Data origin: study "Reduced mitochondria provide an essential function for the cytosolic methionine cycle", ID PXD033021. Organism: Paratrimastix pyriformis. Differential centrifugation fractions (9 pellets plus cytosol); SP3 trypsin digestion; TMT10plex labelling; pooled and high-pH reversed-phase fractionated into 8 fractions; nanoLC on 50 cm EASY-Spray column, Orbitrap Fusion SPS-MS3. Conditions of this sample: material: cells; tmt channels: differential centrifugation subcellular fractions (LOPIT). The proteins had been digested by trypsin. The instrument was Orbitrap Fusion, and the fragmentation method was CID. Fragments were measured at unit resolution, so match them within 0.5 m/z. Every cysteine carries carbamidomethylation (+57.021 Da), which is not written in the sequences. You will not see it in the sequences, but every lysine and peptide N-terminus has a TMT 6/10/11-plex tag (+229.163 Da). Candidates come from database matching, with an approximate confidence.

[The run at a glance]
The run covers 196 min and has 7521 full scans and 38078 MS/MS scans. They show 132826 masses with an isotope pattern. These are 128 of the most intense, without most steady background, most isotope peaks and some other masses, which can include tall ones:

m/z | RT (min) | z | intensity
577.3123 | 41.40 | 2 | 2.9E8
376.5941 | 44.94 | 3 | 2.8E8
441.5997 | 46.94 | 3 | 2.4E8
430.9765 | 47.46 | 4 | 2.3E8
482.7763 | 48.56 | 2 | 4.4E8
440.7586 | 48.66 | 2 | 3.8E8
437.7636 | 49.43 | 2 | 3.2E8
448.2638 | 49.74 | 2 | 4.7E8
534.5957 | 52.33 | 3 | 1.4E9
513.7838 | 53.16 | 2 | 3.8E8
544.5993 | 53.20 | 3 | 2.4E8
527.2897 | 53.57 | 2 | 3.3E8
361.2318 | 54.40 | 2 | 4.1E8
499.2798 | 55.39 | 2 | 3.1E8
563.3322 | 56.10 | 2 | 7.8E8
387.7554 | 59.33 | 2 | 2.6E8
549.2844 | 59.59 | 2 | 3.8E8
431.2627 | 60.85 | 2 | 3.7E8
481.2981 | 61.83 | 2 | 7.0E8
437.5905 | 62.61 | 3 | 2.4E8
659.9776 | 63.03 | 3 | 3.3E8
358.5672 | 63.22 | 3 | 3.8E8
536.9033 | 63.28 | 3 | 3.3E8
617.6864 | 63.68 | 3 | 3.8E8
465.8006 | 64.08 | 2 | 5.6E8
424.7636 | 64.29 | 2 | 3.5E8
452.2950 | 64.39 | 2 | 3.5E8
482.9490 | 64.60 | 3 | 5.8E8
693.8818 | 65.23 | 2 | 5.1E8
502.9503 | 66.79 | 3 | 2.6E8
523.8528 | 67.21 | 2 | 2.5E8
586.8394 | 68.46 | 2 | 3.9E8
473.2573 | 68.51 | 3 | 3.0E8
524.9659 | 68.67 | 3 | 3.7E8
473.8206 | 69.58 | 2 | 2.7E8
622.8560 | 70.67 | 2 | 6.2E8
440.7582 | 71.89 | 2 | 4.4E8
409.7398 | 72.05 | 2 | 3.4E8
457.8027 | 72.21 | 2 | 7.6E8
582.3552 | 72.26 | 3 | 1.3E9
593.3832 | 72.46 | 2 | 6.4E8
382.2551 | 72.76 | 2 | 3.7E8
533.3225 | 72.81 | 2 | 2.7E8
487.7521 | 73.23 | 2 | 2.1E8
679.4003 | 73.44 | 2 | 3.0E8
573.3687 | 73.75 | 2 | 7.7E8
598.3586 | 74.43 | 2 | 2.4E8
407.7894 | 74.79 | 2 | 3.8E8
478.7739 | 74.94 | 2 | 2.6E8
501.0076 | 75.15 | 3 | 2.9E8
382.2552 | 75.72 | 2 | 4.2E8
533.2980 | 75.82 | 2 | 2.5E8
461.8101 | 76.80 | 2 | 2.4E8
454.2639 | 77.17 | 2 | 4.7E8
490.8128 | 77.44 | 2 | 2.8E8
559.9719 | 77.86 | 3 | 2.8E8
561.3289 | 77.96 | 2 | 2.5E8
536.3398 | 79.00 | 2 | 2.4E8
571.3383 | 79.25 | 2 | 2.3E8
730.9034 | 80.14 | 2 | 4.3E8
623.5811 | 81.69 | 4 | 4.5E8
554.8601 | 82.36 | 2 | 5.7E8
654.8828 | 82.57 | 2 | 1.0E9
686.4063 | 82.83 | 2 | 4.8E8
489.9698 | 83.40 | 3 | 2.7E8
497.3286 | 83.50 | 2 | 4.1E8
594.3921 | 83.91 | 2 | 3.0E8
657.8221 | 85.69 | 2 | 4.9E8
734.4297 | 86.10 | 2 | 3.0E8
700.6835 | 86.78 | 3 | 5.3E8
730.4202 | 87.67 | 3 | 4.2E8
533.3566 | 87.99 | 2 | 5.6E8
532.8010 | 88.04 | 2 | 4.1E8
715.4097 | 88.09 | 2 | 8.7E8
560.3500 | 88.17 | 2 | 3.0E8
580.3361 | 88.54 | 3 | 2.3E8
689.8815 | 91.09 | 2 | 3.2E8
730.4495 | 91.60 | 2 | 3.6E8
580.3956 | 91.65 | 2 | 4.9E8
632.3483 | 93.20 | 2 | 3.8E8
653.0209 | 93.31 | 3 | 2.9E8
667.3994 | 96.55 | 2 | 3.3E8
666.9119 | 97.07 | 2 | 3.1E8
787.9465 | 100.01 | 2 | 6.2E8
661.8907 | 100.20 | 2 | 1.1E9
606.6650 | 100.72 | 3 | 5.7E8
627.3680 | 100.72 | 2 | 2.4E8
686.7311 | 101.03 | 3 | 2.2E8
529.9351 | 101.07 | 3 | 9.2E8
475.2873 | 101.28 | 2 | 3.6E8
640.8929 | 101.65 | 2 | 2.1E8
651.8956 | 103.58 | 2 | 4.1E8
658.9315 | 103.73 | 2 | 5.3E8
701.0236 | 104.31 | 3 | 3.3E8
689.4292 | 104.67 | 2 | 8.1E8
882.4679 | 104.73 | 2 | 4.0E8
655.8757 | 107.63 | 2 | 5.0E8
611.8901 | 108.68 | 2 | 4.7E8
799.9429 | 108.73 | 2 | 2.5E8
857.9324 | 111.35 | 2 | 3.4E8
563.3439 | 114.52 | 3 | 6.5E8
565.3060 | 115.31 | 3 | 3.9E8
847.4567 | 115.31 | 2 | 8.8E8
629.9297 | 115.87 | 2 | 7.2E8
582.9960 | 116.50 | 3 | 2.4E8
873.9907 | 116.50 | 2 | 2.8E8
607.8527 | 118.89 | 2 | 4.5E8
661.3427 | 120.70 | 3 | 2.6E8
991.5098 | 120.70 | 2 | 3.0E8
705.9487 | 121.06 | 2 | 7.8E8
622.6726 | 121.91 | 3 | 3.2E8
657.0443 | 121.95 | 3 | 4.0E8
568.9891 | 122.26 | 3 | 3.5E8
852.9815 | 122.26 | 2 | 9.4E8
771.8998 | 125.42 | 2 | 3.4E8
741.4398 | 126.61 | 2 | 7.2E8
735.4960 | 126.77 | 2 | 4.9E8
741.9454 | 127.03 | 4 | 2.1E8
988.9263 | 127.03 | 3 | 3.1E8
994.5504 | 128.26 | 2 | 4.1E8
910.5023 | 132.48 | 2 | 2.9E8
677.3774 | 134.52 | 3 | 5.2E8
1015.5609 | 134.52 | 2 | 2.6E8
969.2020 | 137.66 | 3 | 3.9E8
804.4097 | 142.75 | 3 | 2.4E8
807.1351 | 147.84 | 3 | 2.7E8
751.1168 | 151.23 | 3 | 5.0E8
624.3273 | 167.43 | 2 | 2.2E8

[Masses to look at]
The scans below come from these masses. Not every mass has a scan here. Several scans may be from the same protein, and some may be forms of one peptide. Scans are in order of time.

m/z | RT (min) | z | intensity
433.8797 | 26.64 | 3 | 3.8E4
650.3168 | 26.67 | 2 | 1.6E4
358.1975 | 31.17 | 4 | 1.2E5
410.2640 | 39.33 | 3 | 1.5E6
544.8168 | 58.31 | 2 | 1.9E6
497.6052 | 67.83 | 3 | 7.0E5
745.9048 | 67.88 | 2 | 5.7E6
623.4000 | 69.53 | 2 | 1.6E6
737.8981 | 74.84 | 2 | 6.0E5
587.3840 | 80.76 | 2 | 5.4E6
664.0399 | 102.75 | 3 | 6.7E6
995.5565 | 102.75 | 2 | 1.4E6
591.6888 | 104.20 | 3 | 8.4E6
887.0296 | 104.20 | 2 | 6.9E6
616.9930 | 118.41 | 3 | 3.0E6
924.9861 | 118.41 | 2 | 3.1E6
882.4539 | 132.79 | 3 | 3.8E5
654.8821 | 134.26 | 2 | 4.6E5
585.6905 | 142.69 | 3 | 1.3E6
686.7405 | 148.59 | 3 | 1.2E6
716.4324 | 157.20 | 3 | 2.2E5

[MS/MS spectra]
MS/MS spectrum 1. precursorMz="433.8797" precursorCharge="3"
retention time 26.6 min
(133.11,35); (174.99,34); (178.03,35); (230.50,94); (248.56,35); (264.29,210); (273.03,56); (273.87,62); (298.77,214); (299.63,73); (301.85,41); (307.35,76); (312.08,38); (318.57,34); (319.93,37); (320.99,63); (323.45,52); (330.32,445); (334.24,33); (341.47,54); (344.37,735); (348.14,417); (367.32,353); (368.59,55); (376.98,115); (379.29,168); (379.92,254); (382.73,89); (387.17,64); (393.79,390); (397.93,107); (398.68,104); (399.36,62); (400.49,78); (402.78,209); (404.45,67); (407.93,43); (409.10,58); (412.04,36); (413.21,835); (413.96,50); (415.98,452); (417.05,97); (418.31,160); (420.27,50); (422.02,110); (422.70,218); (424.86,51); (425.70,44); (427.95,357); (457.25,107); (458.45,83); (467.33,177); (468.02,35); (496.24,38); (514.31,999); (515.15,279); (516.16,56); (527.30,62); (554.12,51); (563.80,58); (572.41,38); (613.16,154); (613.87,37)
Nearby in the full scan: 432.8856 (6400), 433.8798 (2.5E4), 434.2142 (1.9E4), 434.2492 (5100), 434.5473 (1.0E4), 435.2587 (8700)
Proposed peptide: HCCVGGQPR
Estimated probability: 0.99
Peak annotations:
174.99 y1
264.29 b2++
344.37 b3++
367.32 b1
393.79 b4++
413.21 b5-H2O++
427.95 p-H2O+++
457.25 y4
467.33 y8++
514.31 y5
515.15 y5 13C
527.30 b2
613.16 y6

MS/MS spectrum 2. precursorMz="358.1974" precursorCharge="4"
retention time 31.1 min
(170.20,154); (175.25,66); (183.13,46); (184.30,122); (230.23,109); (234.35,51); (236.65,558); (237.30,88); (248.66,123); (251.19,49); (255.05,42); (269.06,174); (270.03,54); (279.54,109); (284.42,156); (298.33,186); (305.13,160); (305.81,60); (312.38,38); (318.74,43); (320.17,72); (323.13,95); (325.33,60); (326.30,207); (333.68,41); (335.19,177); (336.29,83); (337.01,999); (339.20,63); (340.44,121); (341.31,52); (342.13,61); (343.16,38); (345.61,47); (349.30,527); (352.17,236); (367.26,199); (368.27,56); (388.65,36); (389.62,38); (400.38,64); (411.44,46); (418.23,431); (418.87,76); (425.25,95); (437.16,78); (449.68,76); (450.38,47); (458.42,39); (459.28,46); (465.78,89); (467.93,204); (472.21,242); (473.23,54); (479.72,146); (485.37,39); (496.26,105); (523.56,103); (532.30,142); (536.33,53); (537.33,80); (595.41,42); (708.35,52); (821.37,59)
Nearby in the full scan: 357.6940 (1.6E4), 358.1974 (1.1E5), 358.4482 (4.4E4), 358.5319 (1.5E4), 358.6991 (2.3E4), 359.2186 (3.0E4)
Proposed peptide: HEVLLHHCR
Estimated probability: 0.99
Peak annotations:
175.25 y1
184.30 b1++
236.65 y3++
248.66 b2++
279.54 y6+++
298.33 b3++
305.13 y4++
335.19 y2
339.20 a1
349.30 y8-H2O+++
367.26 b1
368.27 b1 13C
411.44 b5++
418.23 y6++
467.93 y7++
472.21 y3
473.23 y3 13C
479.72 b6++
496.26 b2
532.30 y8++
595.41 b3
708.35 b4

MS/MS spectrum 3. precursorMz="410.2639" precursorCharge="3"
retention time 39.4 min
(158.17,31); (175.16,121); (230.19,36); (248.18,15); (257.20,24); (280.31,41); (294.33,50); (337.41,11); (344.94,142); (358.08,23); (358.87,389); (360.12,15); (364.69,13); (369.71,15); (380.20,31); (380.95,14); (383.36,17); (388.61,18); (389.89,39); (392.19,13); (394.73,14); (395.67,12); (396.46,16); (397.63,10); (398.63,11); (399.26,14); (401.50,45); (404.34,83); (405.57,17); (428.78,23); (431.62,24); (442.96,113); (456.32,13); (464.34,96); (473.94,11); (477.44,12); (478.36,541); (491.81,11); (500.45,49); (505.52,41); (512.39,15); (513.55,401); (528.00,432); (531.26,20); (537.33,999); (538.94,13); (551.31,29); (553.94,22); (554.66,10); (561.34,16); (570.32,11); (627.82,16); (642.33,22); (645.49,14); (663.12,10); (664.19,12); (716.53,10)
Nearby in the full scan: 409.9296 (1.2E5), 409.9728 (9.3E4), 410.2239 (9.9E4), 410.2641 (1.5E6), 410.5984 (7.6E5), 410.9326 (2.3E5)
Proposed peptide: KEPAAVR
Estimated probability: 0.70
Peak annotations:
158.17 y1-NH3
175.16 y1
294.33 b1++
344.94 y3
358.87 b2++
404.34 p-H2O+++
442.96 b4++
478.36 b5++
513.55 y5
528.00 b6++
642.33 y6

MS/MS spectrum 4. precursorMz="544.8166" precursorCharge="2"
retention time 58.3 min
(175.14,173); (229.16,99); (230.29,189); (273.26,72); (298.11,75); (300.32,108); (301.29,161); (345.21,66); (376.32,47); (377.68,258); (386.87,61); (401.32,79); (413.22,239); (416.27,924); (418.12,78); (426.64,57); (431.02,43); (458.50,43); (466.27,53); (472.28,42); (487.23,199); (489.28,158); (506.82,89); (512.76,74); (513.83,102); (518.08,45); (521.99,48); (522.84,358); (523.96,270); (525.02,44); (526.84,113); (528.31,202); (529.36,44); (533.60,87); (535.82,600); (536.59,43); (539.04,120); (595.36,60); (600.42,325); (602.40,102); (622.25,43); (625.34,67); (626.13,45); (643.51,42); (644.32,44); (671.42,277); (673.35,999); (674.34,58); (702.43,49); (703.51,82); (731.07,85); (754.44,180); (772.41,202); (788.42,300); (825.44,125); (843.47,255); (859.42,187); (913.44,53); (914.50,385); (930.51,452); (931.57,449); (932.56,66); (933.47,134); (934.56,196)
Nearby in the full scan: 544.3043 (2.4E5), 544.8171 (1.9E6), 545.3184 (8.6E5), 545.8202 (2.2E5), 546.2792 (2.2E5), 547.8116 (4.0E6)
Proposed peptide: ADAIATAAR
Estimated probability: 0.99
Peak annotations:
175.14 y1
229.16 y2-NH3
273.26 a1
301.29 b1
416.27 b2
472.28 y5-NH3
487.23 b3
489.28 y5
535.82 p-H2O++
600.42 b4
602.40 y6
671.42 b5
673.35 y7
674.34 y7 13C
754.44 b6-H2O
772.41 b6
788.42 y8
825.44 b7-H2O
843.47 b7
914.50 b8

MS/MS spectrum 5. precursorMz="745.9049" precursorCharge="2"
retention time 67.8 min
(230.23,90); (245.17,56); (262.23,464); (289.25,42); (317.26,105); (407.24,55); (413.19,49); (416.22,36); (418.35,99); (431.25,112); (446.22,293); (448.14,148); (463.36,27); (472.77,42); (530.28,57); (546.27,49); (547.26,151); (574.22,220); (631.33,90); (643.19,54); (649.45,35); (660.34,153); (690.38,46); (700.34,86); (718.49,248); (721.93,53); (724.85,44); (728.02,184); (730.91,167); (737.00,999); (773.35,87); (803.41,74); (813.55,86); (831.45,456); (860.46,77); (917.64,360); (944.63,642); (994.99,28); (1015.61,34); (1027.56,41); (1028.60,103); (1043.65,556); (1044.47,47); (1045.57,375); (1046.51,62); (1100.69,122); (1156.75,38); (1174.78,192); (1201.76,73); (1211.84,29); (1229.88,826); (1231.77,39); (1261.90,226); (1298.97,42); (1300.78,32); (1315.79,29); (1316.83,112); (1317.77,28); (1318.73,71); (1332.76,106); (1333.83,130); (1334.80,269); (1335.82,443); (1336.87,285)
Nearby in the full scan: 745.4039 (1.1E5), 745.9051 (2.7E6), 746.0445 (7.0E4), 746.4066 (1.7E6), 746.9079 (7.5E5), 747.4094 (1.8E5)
Proposed peptide: SEQGSILVGESR
Estimated probability: 0.99
Peak annotations:
245.17 y2-NH3
262.23 y2
289.25 a1
317.26 b1
418.35 a2
446.22 b2
448.14 y4
530.28 y5-NH3
546.27 a3
547.26 y5
574.22 b3
631.33 b4
660.34 y6
690.38 a5
700.34 b5-H2O
718.49 b5
737.00 p-H2O++
773.35 y7
803.41 a6
813.55 b6-H2O
831.45 b6
860.46 y8
917.64 y9
944.63 b7
1015.61 a8
1027.56 y10-H2O
1028.60 y10-NH3
1043.65 b8
1044.47 b8 13C
1045.57 y10
1046.51 y10 13C
1100.69 b9
1156.75 y11-H2O
1174.78 y11
1201.76 a10
1211.84 b10-H2O
1229.88 b10
1316.83 b11
1317.77 b11 13C

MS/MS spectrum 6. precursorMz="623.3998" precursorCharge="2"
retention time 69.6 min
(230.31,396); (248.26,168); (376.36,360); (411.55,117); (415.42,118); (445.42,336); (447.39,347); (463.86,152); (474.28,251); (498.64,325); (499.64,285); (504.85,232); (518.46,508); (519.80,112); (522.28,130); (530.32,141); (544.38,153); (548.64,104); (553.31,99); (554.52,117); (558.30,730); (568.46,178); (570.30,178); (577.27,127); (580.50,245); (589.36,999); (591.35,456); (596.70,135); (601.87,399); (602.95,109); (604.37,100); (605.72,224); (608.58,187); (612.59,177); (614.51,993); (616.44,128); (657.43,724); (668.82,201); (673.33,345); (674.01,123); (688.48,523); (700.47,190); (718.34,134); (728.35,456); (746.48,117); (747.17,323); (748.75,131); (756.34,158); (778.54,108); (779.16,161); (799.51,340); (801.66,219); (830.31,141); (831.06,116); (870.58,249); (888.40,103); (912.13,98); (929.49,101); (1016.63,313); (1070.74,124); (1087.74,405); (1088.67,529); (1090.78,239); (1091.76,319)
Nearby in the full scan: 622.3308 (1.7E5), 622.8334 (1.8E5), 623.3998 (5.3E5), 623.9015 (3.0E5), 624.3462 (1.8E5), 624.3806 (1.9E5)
Proposed peptide: SQLVAAAK
Estimated probability: 0.99
Peak annotations:
376.36 y1
445.42 b2
447.39 y2
518.46 y3
530.32 a3
558.30 b3
589.36 y4
614.51 p-H2O++
657.43 b4
688.48 y5
728.35 b5
799.51 b6
801.66 y6
870.58 b7
929.49 y7

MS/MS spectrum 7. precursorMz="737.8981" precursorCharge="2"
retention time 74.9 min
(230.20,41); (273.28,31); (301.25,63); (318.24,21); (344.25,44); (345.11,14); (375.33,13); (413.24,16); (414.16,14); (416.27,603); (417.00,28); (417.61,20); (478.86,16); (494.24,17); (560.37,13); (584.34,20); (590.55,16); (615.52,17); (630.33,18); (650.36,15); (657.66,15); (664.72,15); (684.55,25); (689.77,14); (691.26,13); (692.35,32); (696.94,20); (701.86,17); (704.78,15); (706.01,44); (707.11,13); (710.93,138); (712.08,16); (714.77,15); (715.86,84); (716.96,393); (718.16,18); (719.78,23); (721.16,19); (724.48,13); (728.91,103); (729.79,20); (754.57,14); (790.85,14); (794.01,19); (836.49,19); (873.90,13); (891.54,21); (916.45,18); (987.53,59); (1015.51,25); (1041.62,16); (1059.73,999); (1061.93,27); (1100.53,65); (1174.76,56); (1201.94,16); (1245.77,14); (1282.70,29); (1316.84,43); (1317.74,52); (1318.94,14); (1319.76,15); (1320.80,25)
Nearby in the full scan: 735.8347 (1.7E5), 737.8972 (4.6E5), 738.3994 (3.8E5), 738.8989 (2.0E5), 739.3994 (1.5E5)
Proposed peptide: ADPATCAAITVR
Estimated probability: 0.99
Peak annotations:
273.28 a1
301.25 b1
416.27 b2
728.91 p-H2O++
891.54 y8
987.53 b8
1059.73 y10
1100.53 b9
1174.76 y11
1282.70 b11-H2O

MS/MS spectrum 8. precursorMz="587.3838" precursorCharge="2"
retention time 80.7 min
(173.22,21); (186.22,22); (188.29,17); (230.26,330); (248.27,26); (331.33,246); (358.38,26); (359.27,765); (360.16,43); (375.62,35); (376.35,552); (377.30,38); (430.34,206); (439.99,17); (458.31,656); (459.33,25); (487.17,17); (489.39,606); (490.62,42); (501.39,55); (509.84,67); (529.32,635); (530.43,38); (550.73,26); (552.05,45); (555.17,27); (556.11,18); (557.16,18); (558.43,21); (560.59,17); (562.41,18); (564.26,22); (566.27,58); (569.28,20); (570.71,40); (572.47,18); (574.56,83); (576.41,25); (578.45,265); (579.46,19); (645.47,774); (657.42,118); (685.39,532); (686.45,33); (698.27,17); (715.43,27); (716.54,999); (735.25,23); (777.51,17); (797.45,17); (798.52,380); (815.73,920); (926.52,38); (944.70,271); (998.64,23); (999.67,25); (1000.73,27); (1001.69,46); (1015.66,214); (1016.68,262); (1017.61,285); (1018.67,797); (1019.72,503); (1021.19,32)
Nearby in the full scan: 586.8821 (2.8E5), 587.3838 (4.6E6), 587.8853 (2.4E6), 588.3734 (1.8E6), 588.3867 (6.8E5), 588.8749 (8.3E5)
Proposed peptide: EVAGVLK
Estimated probability: 0.75
Peak annotations:
331.33 a1
358.38 y1-H2O
359.27 b1
360.16 b1 13C
376.35 y1
377.30 y1 13C
430.34 a2
458.31 b2
459.33 b2 13C
489.39 y2
501.39 a3
529.32 b3
530.43 b3 13C
558.43 a4
578.45 p-H2O++
645.47 y4
657.42 a5
685.39 b5
686.45 b5 13C
716.54 y5
798.52 b6
815.73 y6

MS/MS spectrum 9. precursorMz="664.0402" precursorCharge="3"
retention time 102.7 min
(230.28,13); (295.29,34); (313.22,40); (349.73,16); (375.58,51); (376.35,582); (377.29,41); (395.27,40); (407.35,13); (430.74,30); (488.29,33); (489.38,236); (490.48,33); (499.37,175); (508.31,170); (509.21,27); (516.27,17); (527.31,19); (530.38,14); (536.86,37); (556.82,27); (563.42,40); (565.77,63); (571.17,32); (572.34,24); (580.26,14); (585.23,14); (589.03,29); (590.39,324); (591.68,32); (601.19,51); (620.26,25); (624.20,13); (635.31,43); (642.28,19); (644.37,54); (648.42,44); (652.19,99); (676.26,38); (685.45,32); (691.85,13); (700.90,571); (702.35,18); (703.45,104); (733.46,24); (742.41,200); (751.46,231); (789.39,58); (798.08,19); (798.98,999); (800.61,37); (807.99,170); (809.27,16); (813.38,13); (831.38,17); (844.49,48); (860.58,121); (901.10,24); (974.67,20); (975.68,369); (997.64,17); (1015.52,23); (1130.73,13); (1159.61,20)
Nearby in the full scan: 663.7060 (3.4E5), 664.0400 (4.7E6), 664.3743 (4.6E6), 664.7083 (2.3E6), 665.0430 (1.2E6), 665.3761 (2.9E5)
Proposed peptide: SQACIADPSQLTIK
Estimated probability: 0.99
Peak annotations:
376.35 y1
377.29 y1 13C
489.38 y2
490.48 y2 13C
499.37 b3-NH3 or y7-H2O++
508.31 y7++
536.86 b8++
565.77 y8++
590.39 y3
635.31 b10-H2O++
644.37 b10++
676.26 b4
685.45 y4-H2O
700.90 b11++
703.45 y4
742.41 b12-H2O++
751.46 b12++
789.39 b5
798.98 b13-H2O++
807.99 b13++
860.58 b6
975.68 b7
1015.52 y7
1130.73 y8
1159.61 b9

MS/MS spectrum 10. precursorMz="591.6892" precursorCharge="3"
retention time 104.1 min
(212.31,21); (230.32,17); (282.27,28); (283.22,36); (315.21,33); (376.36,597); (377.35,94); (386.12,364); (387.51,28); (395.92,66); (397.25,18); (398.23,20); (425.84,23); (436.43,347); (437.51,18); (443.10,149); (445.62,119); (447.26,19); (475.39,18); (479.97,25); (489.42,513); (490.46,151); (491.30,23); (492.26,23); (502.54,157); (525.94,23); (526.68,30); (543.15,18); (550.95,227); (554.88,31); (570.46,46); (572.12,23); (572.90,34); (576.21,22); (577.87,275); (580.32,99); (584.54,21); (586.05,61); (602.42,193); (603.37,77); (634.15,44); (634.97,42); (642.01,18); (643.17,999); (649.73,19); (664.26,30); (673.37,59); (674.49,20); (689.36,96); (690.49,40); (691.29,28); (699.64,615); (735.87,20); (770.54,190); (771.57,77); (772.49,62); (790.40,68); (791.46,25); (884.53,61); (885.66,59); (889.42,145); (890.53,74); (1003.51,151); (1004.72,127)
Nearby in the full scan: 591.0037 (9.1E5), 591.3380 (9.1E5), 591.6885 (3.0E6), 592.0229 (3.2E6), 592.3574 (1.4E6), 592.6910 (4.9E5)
Proposed peptide: SGDTVTVNPALLK
Estimated probability: 0.99
Peak annotations:
376.36 y1
377.35 y1 13C
436.43 b7-H2O++
443.10 y6++
445.62 b7++
489.42 y2
490.46 y2 13C
502.54 b8++
550.95 b9++
602.42 y3
603.37 y3 13C
643.17 y10++ or b11++
689.36 b5
699.64 b12++
770.54 y5
771.57 y5 13C
790.40 b6
791.46 b6 13C
884.53 y6
889.42 b7
890.53 b7 13C
1003.51 b8

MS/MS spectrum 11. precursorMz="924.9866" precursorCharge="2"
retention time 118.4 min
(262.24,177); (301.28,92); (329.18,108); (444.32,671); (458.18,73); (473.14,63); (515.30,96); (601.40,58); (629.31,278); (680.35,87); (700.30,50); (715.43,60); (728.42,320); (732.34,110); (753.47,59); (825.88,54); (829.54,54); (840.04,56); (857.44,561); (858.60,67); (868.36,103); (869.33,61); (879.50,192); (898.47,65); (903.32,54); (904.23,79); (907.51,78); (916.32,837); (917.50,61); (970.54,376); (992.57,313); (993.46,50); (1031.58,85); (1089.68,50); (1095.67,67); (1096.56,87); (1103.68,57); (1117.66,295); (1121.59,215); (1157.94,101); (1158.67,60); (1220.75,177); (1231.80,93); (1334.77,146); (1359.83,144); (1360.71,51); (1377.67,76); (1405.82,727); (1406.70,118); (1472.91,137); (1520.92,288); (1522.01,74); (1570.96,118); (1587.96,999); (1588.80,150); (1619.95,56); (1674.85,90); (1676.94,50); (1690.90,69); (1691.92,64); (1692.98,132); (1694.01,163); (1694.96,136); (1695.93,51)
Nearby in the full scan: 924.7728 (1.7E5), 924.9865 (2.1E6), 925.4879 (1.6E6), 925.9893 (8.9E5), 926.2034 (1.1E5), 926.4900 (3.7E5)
Proposed peptide: VDANVELFNQIDSR
Estimated probability: 0.99
Peak annotations:
262.24 y2
301.28 a1
329.18 b1
444.32 b2
515.30 b3
629.31 b4
700.30 a5
715.43 y6-NH3
728.42 b5
732.34 y6
829.54 a6
857.44 b6
858.60 b6 13C
879.50 y7
916.32 p-H2O++
970.54 b7
992.57 y8
993.46 y8 13C
1089.68 a8
1103.68 y9-H2O
1117.66 b8
1121.59 y9
1220.75 y10
1231.80 b9
1334.77 y11
1359.83 b10
1360.71 b10 13C
1405.82 y12
1406.70 y12 13C
1472.91 b11
1520.92 y13
1522.01 y13 13C
1570.96 b12-NH3
1587.96 b12
1588.80 b12 13C
1674.85 b13

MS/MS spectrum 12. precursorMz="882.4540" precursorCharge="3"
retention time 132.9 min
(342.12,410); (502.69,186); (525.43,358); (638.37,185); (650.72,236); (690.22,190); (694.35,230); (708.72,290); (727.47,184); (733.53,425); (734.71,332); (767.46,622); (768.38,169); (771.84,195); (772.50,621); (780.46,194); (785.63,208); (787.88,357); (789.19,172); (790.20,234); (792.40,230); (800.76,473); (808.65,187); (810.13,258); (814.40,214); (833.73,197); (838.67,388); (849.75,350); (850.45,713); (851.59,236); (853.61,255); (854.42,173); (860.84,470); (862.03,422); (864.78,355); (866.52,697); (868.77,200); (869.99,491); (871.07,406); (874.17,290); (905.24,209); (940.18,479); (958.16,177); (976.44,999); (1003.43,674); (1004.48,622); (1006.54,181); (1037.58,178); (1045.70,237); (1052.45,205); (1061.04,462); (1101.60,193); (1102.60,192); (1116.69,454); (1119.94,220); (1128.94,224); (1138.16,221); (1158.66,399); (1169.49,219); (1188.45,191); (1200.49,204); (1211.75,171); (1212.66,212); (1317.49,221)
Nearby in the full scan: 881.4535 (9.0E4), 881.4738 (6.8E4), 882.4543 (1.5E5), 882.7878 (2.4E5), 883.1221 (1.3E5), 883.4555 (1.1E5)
Proposed peptide: CDVEENPDEVLLHVELPGVPR
Estimated probability: 0.99
Peak annotations:
525.43 y5
638.37 y6
733.53 b4
767.46 y7
768.38 y7 13C
866.52 y8
940.18 b14++
976.44 b6
1003.43 y9
1061.04 b16++
1116.69 y10
1128.94 y20++ or b18-H2O++
1138.16 b18++
1188.45 b8
1317.49 b9

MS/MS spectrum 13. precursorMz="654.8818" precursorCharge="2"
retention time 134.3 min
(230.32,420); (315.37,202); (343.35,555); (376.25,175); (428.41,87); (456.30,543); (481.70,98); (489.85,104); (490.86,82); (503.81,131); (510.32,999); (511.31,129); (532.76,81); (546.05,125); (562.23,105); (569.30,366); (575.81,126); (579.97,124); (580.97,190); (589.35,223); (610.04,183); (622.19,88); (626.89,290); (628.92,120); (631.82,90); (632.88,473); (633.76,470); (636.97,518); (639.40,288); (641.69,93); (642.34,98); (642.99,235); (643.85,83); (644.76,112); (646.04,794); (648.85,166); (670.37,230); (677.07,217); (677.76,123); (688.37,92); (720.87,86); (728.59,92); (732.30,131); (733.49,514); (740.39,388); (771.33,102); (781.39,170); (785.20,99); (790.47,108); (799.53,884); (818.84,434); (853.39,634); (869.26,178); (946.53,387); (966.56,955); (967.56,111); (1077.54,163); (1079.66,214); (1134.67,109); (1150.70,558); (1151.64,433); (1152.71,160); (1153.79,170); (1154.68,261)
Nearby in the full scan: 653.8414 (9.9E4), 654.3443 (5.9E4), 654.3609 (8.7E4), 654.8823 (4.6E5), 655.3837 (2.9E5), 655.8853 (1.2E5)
Proposed peptide: LIITEFMGR
Estimated probability: 0.99
Peak annotations:
315.37 a1
343.35 b1
428.41 a2
456.30 b2
510.32 y4
511.31 y4 13C
569.30 b3
639.40 y5
646.04 p-H2O++
670.37 b4
740.39 y6
781.39 b5-H2O
799.53 b5
853.39 y7
946.53 b6
966.56 y8
967.56 y8 13C
1077.54 b7
1134.67 b8

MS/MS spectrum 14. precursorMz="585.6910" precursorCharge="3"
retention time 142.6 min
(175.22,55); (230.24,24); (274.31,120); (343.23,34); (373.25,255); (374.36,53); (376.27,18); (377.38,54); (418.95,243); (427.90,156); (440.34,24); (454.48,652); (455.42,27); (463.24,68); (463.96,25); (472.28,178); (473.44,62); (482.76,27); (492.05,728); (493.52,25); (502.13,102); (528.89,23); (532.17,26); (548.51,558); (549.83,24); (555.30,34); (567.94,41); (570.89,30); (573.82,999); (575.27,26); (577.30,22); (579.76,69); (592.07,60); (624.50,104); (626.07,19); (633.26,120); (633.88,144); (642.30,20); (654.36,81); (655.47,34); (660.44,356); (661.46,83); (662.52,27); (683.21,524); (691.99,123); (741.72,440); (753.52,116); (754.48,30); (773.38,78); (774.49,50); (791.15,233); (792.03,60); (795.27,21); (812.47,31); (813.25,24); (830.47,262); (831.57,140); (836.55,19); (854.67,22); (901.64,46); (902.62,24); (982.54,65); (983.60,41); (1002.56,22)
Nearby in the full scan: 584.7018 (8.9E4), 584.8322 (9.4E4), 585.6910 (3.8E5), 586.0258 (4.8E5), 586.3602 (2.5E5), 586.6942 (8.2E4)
Proposed peptide: IPDVVTAGLSTVVVR
Estimated probability: 0.99
Peak annotations:
175.22 y1
274.31 y2
343.23 b1
373.25 y3
374.36 y3 13C
427.90 b6++
440.34 b2
454.48 b7-H2O++
463.24 b7++
472.28 y4
473.44 y4 13C
482.76 b8-H2O++
492.05 b8++
502.13 y10++
548.51 b9++
555.30 b3
654.36 b4
655.47 b4 13C
660.44 y6
661.46 y6 13C
683.21 b12-H2O++
691.99 b12++
741.72 b13++
753.52 b5
754.48 b5 13C
773.38 y7
774.49 y7 13C
791.15 b14++
812.47 y8-H2O
830.47 y8
831.57 y8 13C
836.55 b6-H2O
901.64 y9
902.62 y9 13C
982.54 b8
983.60 b8 13C
1002.56 y10

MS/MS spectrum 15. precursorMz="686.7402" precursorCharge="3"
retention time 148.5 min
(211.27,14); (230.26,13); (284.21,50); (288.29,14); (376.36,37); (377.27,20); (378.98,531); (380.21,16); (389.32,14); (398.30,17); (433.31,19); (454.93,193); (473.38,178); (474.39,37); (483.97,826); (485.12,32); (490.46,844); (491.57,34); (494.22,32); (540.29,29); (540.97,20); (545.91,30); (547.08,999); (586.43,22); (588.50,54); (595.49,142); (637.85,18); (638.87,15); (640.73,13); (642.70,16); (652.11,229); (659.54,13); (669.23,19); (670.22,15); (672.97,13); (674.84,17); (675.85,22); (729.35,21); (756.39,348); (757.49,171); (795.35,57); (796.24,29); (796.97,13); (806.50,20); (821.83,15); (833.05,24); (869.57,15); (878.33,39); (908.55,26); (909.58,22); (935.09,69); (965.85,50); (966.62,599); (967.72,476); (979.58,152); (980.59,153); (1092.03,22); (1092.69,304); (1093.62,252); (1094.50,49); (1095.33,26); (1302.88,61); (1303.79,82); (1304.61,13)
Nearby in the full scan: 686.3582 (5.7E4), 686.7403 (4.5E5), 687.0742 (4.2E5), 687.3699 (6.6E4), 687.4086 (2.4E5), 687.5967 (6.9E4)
Proposed peptide: FPYTGLAIPIPADPK
Estimated probability: 0.99
Peak annotations:
376.36 y1
378.98 y5++
454.93 b6++
473.38 y2
483.97 y7++
490.46 b7++
540.29 y8++
547.08 b8++
586.43 b9-H2O++
588.50 y3
595.49 b9++
652.11 b10++ or y11-H2O++
756.39 y5
757.49 y5 13C
795.35 b5
796.24 b5 13C
908.55 b6
966.62 y7
979.58 b7
1092.69 b8
1093.62 b8 13C
1303.79 y11-NH3
1304.61 y11-NH3 13C

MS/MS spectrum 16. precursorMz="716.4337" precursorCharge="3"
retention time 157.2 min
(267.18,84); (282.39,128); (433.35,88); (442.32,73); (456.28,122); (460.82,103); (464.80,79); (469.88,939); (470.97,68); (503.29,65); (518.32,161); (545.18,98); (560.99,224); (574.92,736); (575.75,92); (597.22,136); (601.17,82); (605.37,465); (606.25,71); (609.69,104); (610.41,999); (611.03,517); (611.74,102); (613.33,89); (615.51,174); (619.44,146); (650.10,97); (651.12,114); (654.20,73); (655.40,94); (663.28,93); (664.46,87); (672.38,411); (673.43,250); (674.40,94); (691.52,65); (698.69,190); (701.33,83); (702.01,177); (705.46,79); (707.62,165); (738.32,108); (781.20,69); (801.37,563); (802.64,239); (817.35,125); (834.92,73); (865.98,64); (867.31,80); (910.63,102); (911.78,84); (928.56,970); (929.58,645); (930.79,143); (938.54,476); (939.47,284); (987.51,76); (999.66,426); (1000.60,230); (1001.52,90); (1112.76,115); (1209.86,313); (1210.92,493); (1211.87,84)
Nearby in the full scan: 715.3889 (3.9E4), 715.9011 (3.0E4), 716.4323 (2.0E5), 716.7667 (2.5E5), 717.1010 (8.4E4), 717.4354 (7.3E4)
Proposed peptide: VLTEEHPLAPLVLAFLR
Estimated probability: 0.98
Peak annotations:
442.32 b2
464.80 y8++
469.88 b6++
518.32 b7++
574.92 b8++
605.37 y11++
610.41 b9++
619.44 y5
650.10 b10-H2O++
672.38 b4
738.32 y13++
801.37 b5
928.56 y8
929.58 y8 13C
938.54 b6
939.47 b6 13C
987.51 b16++
999.66 y9
1000.60 y9 13C
1112.76 y10
1209.86 y11

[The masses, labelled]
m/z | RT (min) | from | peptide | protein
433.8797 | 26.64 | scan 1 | HCCVGGQPR | Neuroblastoma-amplified sequence (A0ABQ8UM75)
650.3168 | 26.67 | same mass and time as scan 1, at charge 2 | HCCVGGQPR | Neuroblastoma-amplified sequence (A0ABQ8UM75)
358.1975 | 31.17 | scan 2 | HEVLLHHCR | Neuroblastoma-amplified sequence (A0ABQ8UM75)
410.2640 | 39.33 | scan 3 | KEPAAVR (uncertain) | SHSP domain-containing protein (A0ABQ8U9Q4), if the peptide is right
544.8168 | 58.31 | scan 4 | ADAIATAAR | Neuroblastoma-amplified sequence (A0ABQ8UM75)
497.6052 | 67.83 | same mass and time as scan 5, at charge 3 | SEQGSILVGESR | VWFA domain-containing protein (A0ABQ8UMG1)
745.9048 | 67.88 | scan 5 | SEQGSILVGESR | VWFA domain-containing protein (A0ABQ8UMG1)
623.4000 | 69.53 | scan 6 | SQLVAAAK | Neuroblastoma-amplified sequence (A0ABQ8UM75)
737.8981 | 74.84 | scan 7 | ADPATCAAITVR | Neuroblastoma-amplified sequence (A0ABQ8UM75)
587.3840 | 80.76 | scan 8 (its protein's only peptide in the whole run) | EVAGVLK (uncertain) | U6 snRNA-associated Sm protein LSm7 (A0ABQ8UQI8), if the peptide is right (rests on one peptide)
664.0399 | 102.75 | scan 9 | SQACIADPSQLTIK | VWFA domain-containing protein (A0ABQ8UMG1)
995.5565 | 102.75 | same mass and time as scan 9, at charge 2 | SQACIADPSQLTIK | VWFA domain-containing protein (A0ABQ8UMG1)
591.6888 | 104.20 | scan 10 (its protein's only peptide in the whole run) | SGDTVTVNPALLK | COP9 signalosome complex subunit 6 (A0ABQ8U741) (rests on one peptide)
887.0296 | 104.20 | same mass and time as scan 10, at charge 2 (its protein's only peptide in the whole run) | SGDTVTVNPALLK | COP9 signalosome complex subunit 6 (A0ABQ8U741) (rests on one peptide)
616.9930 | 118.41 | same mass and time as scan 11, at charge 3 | VDANVELFNQIDSR | VWFA domain-containing protein (A0ABQ8UMG1)
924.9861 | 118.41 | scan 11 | VDANVELFNQIDSR | VWFA domain-containing protein (A0ABQ8UMG1)
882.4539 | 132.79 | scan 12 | CDVEENPDEVLLHVELPGVPR | SHSP domain-containing protein (A0ABQ8U9Q4)
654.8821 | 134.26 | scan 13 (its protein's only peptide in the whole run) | LIITEFMGR | Protein kinase domain-containing protein (A0ABQ8UAN9) (rests on one peptide)
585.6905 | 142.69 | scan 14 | IPDVVTAGLSTVVVR | Threonylcarbamoyl-AMP synthase (A0ABQ8UN34)
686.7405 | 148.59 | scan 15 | FPYTGLAIPIPADPK | Neuroblastoma-amplified sequence (A0ABQ8UM75)
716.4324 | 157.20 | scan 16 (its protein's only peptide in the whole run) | VLTEEHPLAPLVLAFLR | Exocyst complex component (A0ABQ8ULZ4) (rests on one peptide)

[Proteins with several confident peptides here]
- Scans 1, 2, 4, 6, 7 and 15: 6 peptides of Neuroblastoma-amplified sequence (PAPYR_3688, A0ABQ8UM75). These scans cover residues 380-387, 920-928, 1310-1318, 2230-2238, 2433-2447 and 2760-2771 of its 3204 residues.
- Scans 5, 9 and 11: 3 peptides of VWFA domain-containing protein (PAPYR_6482, A0ABQ8UMG1). These scans cover residues 411-424, 483-496 and 529-540 of its 656 residues.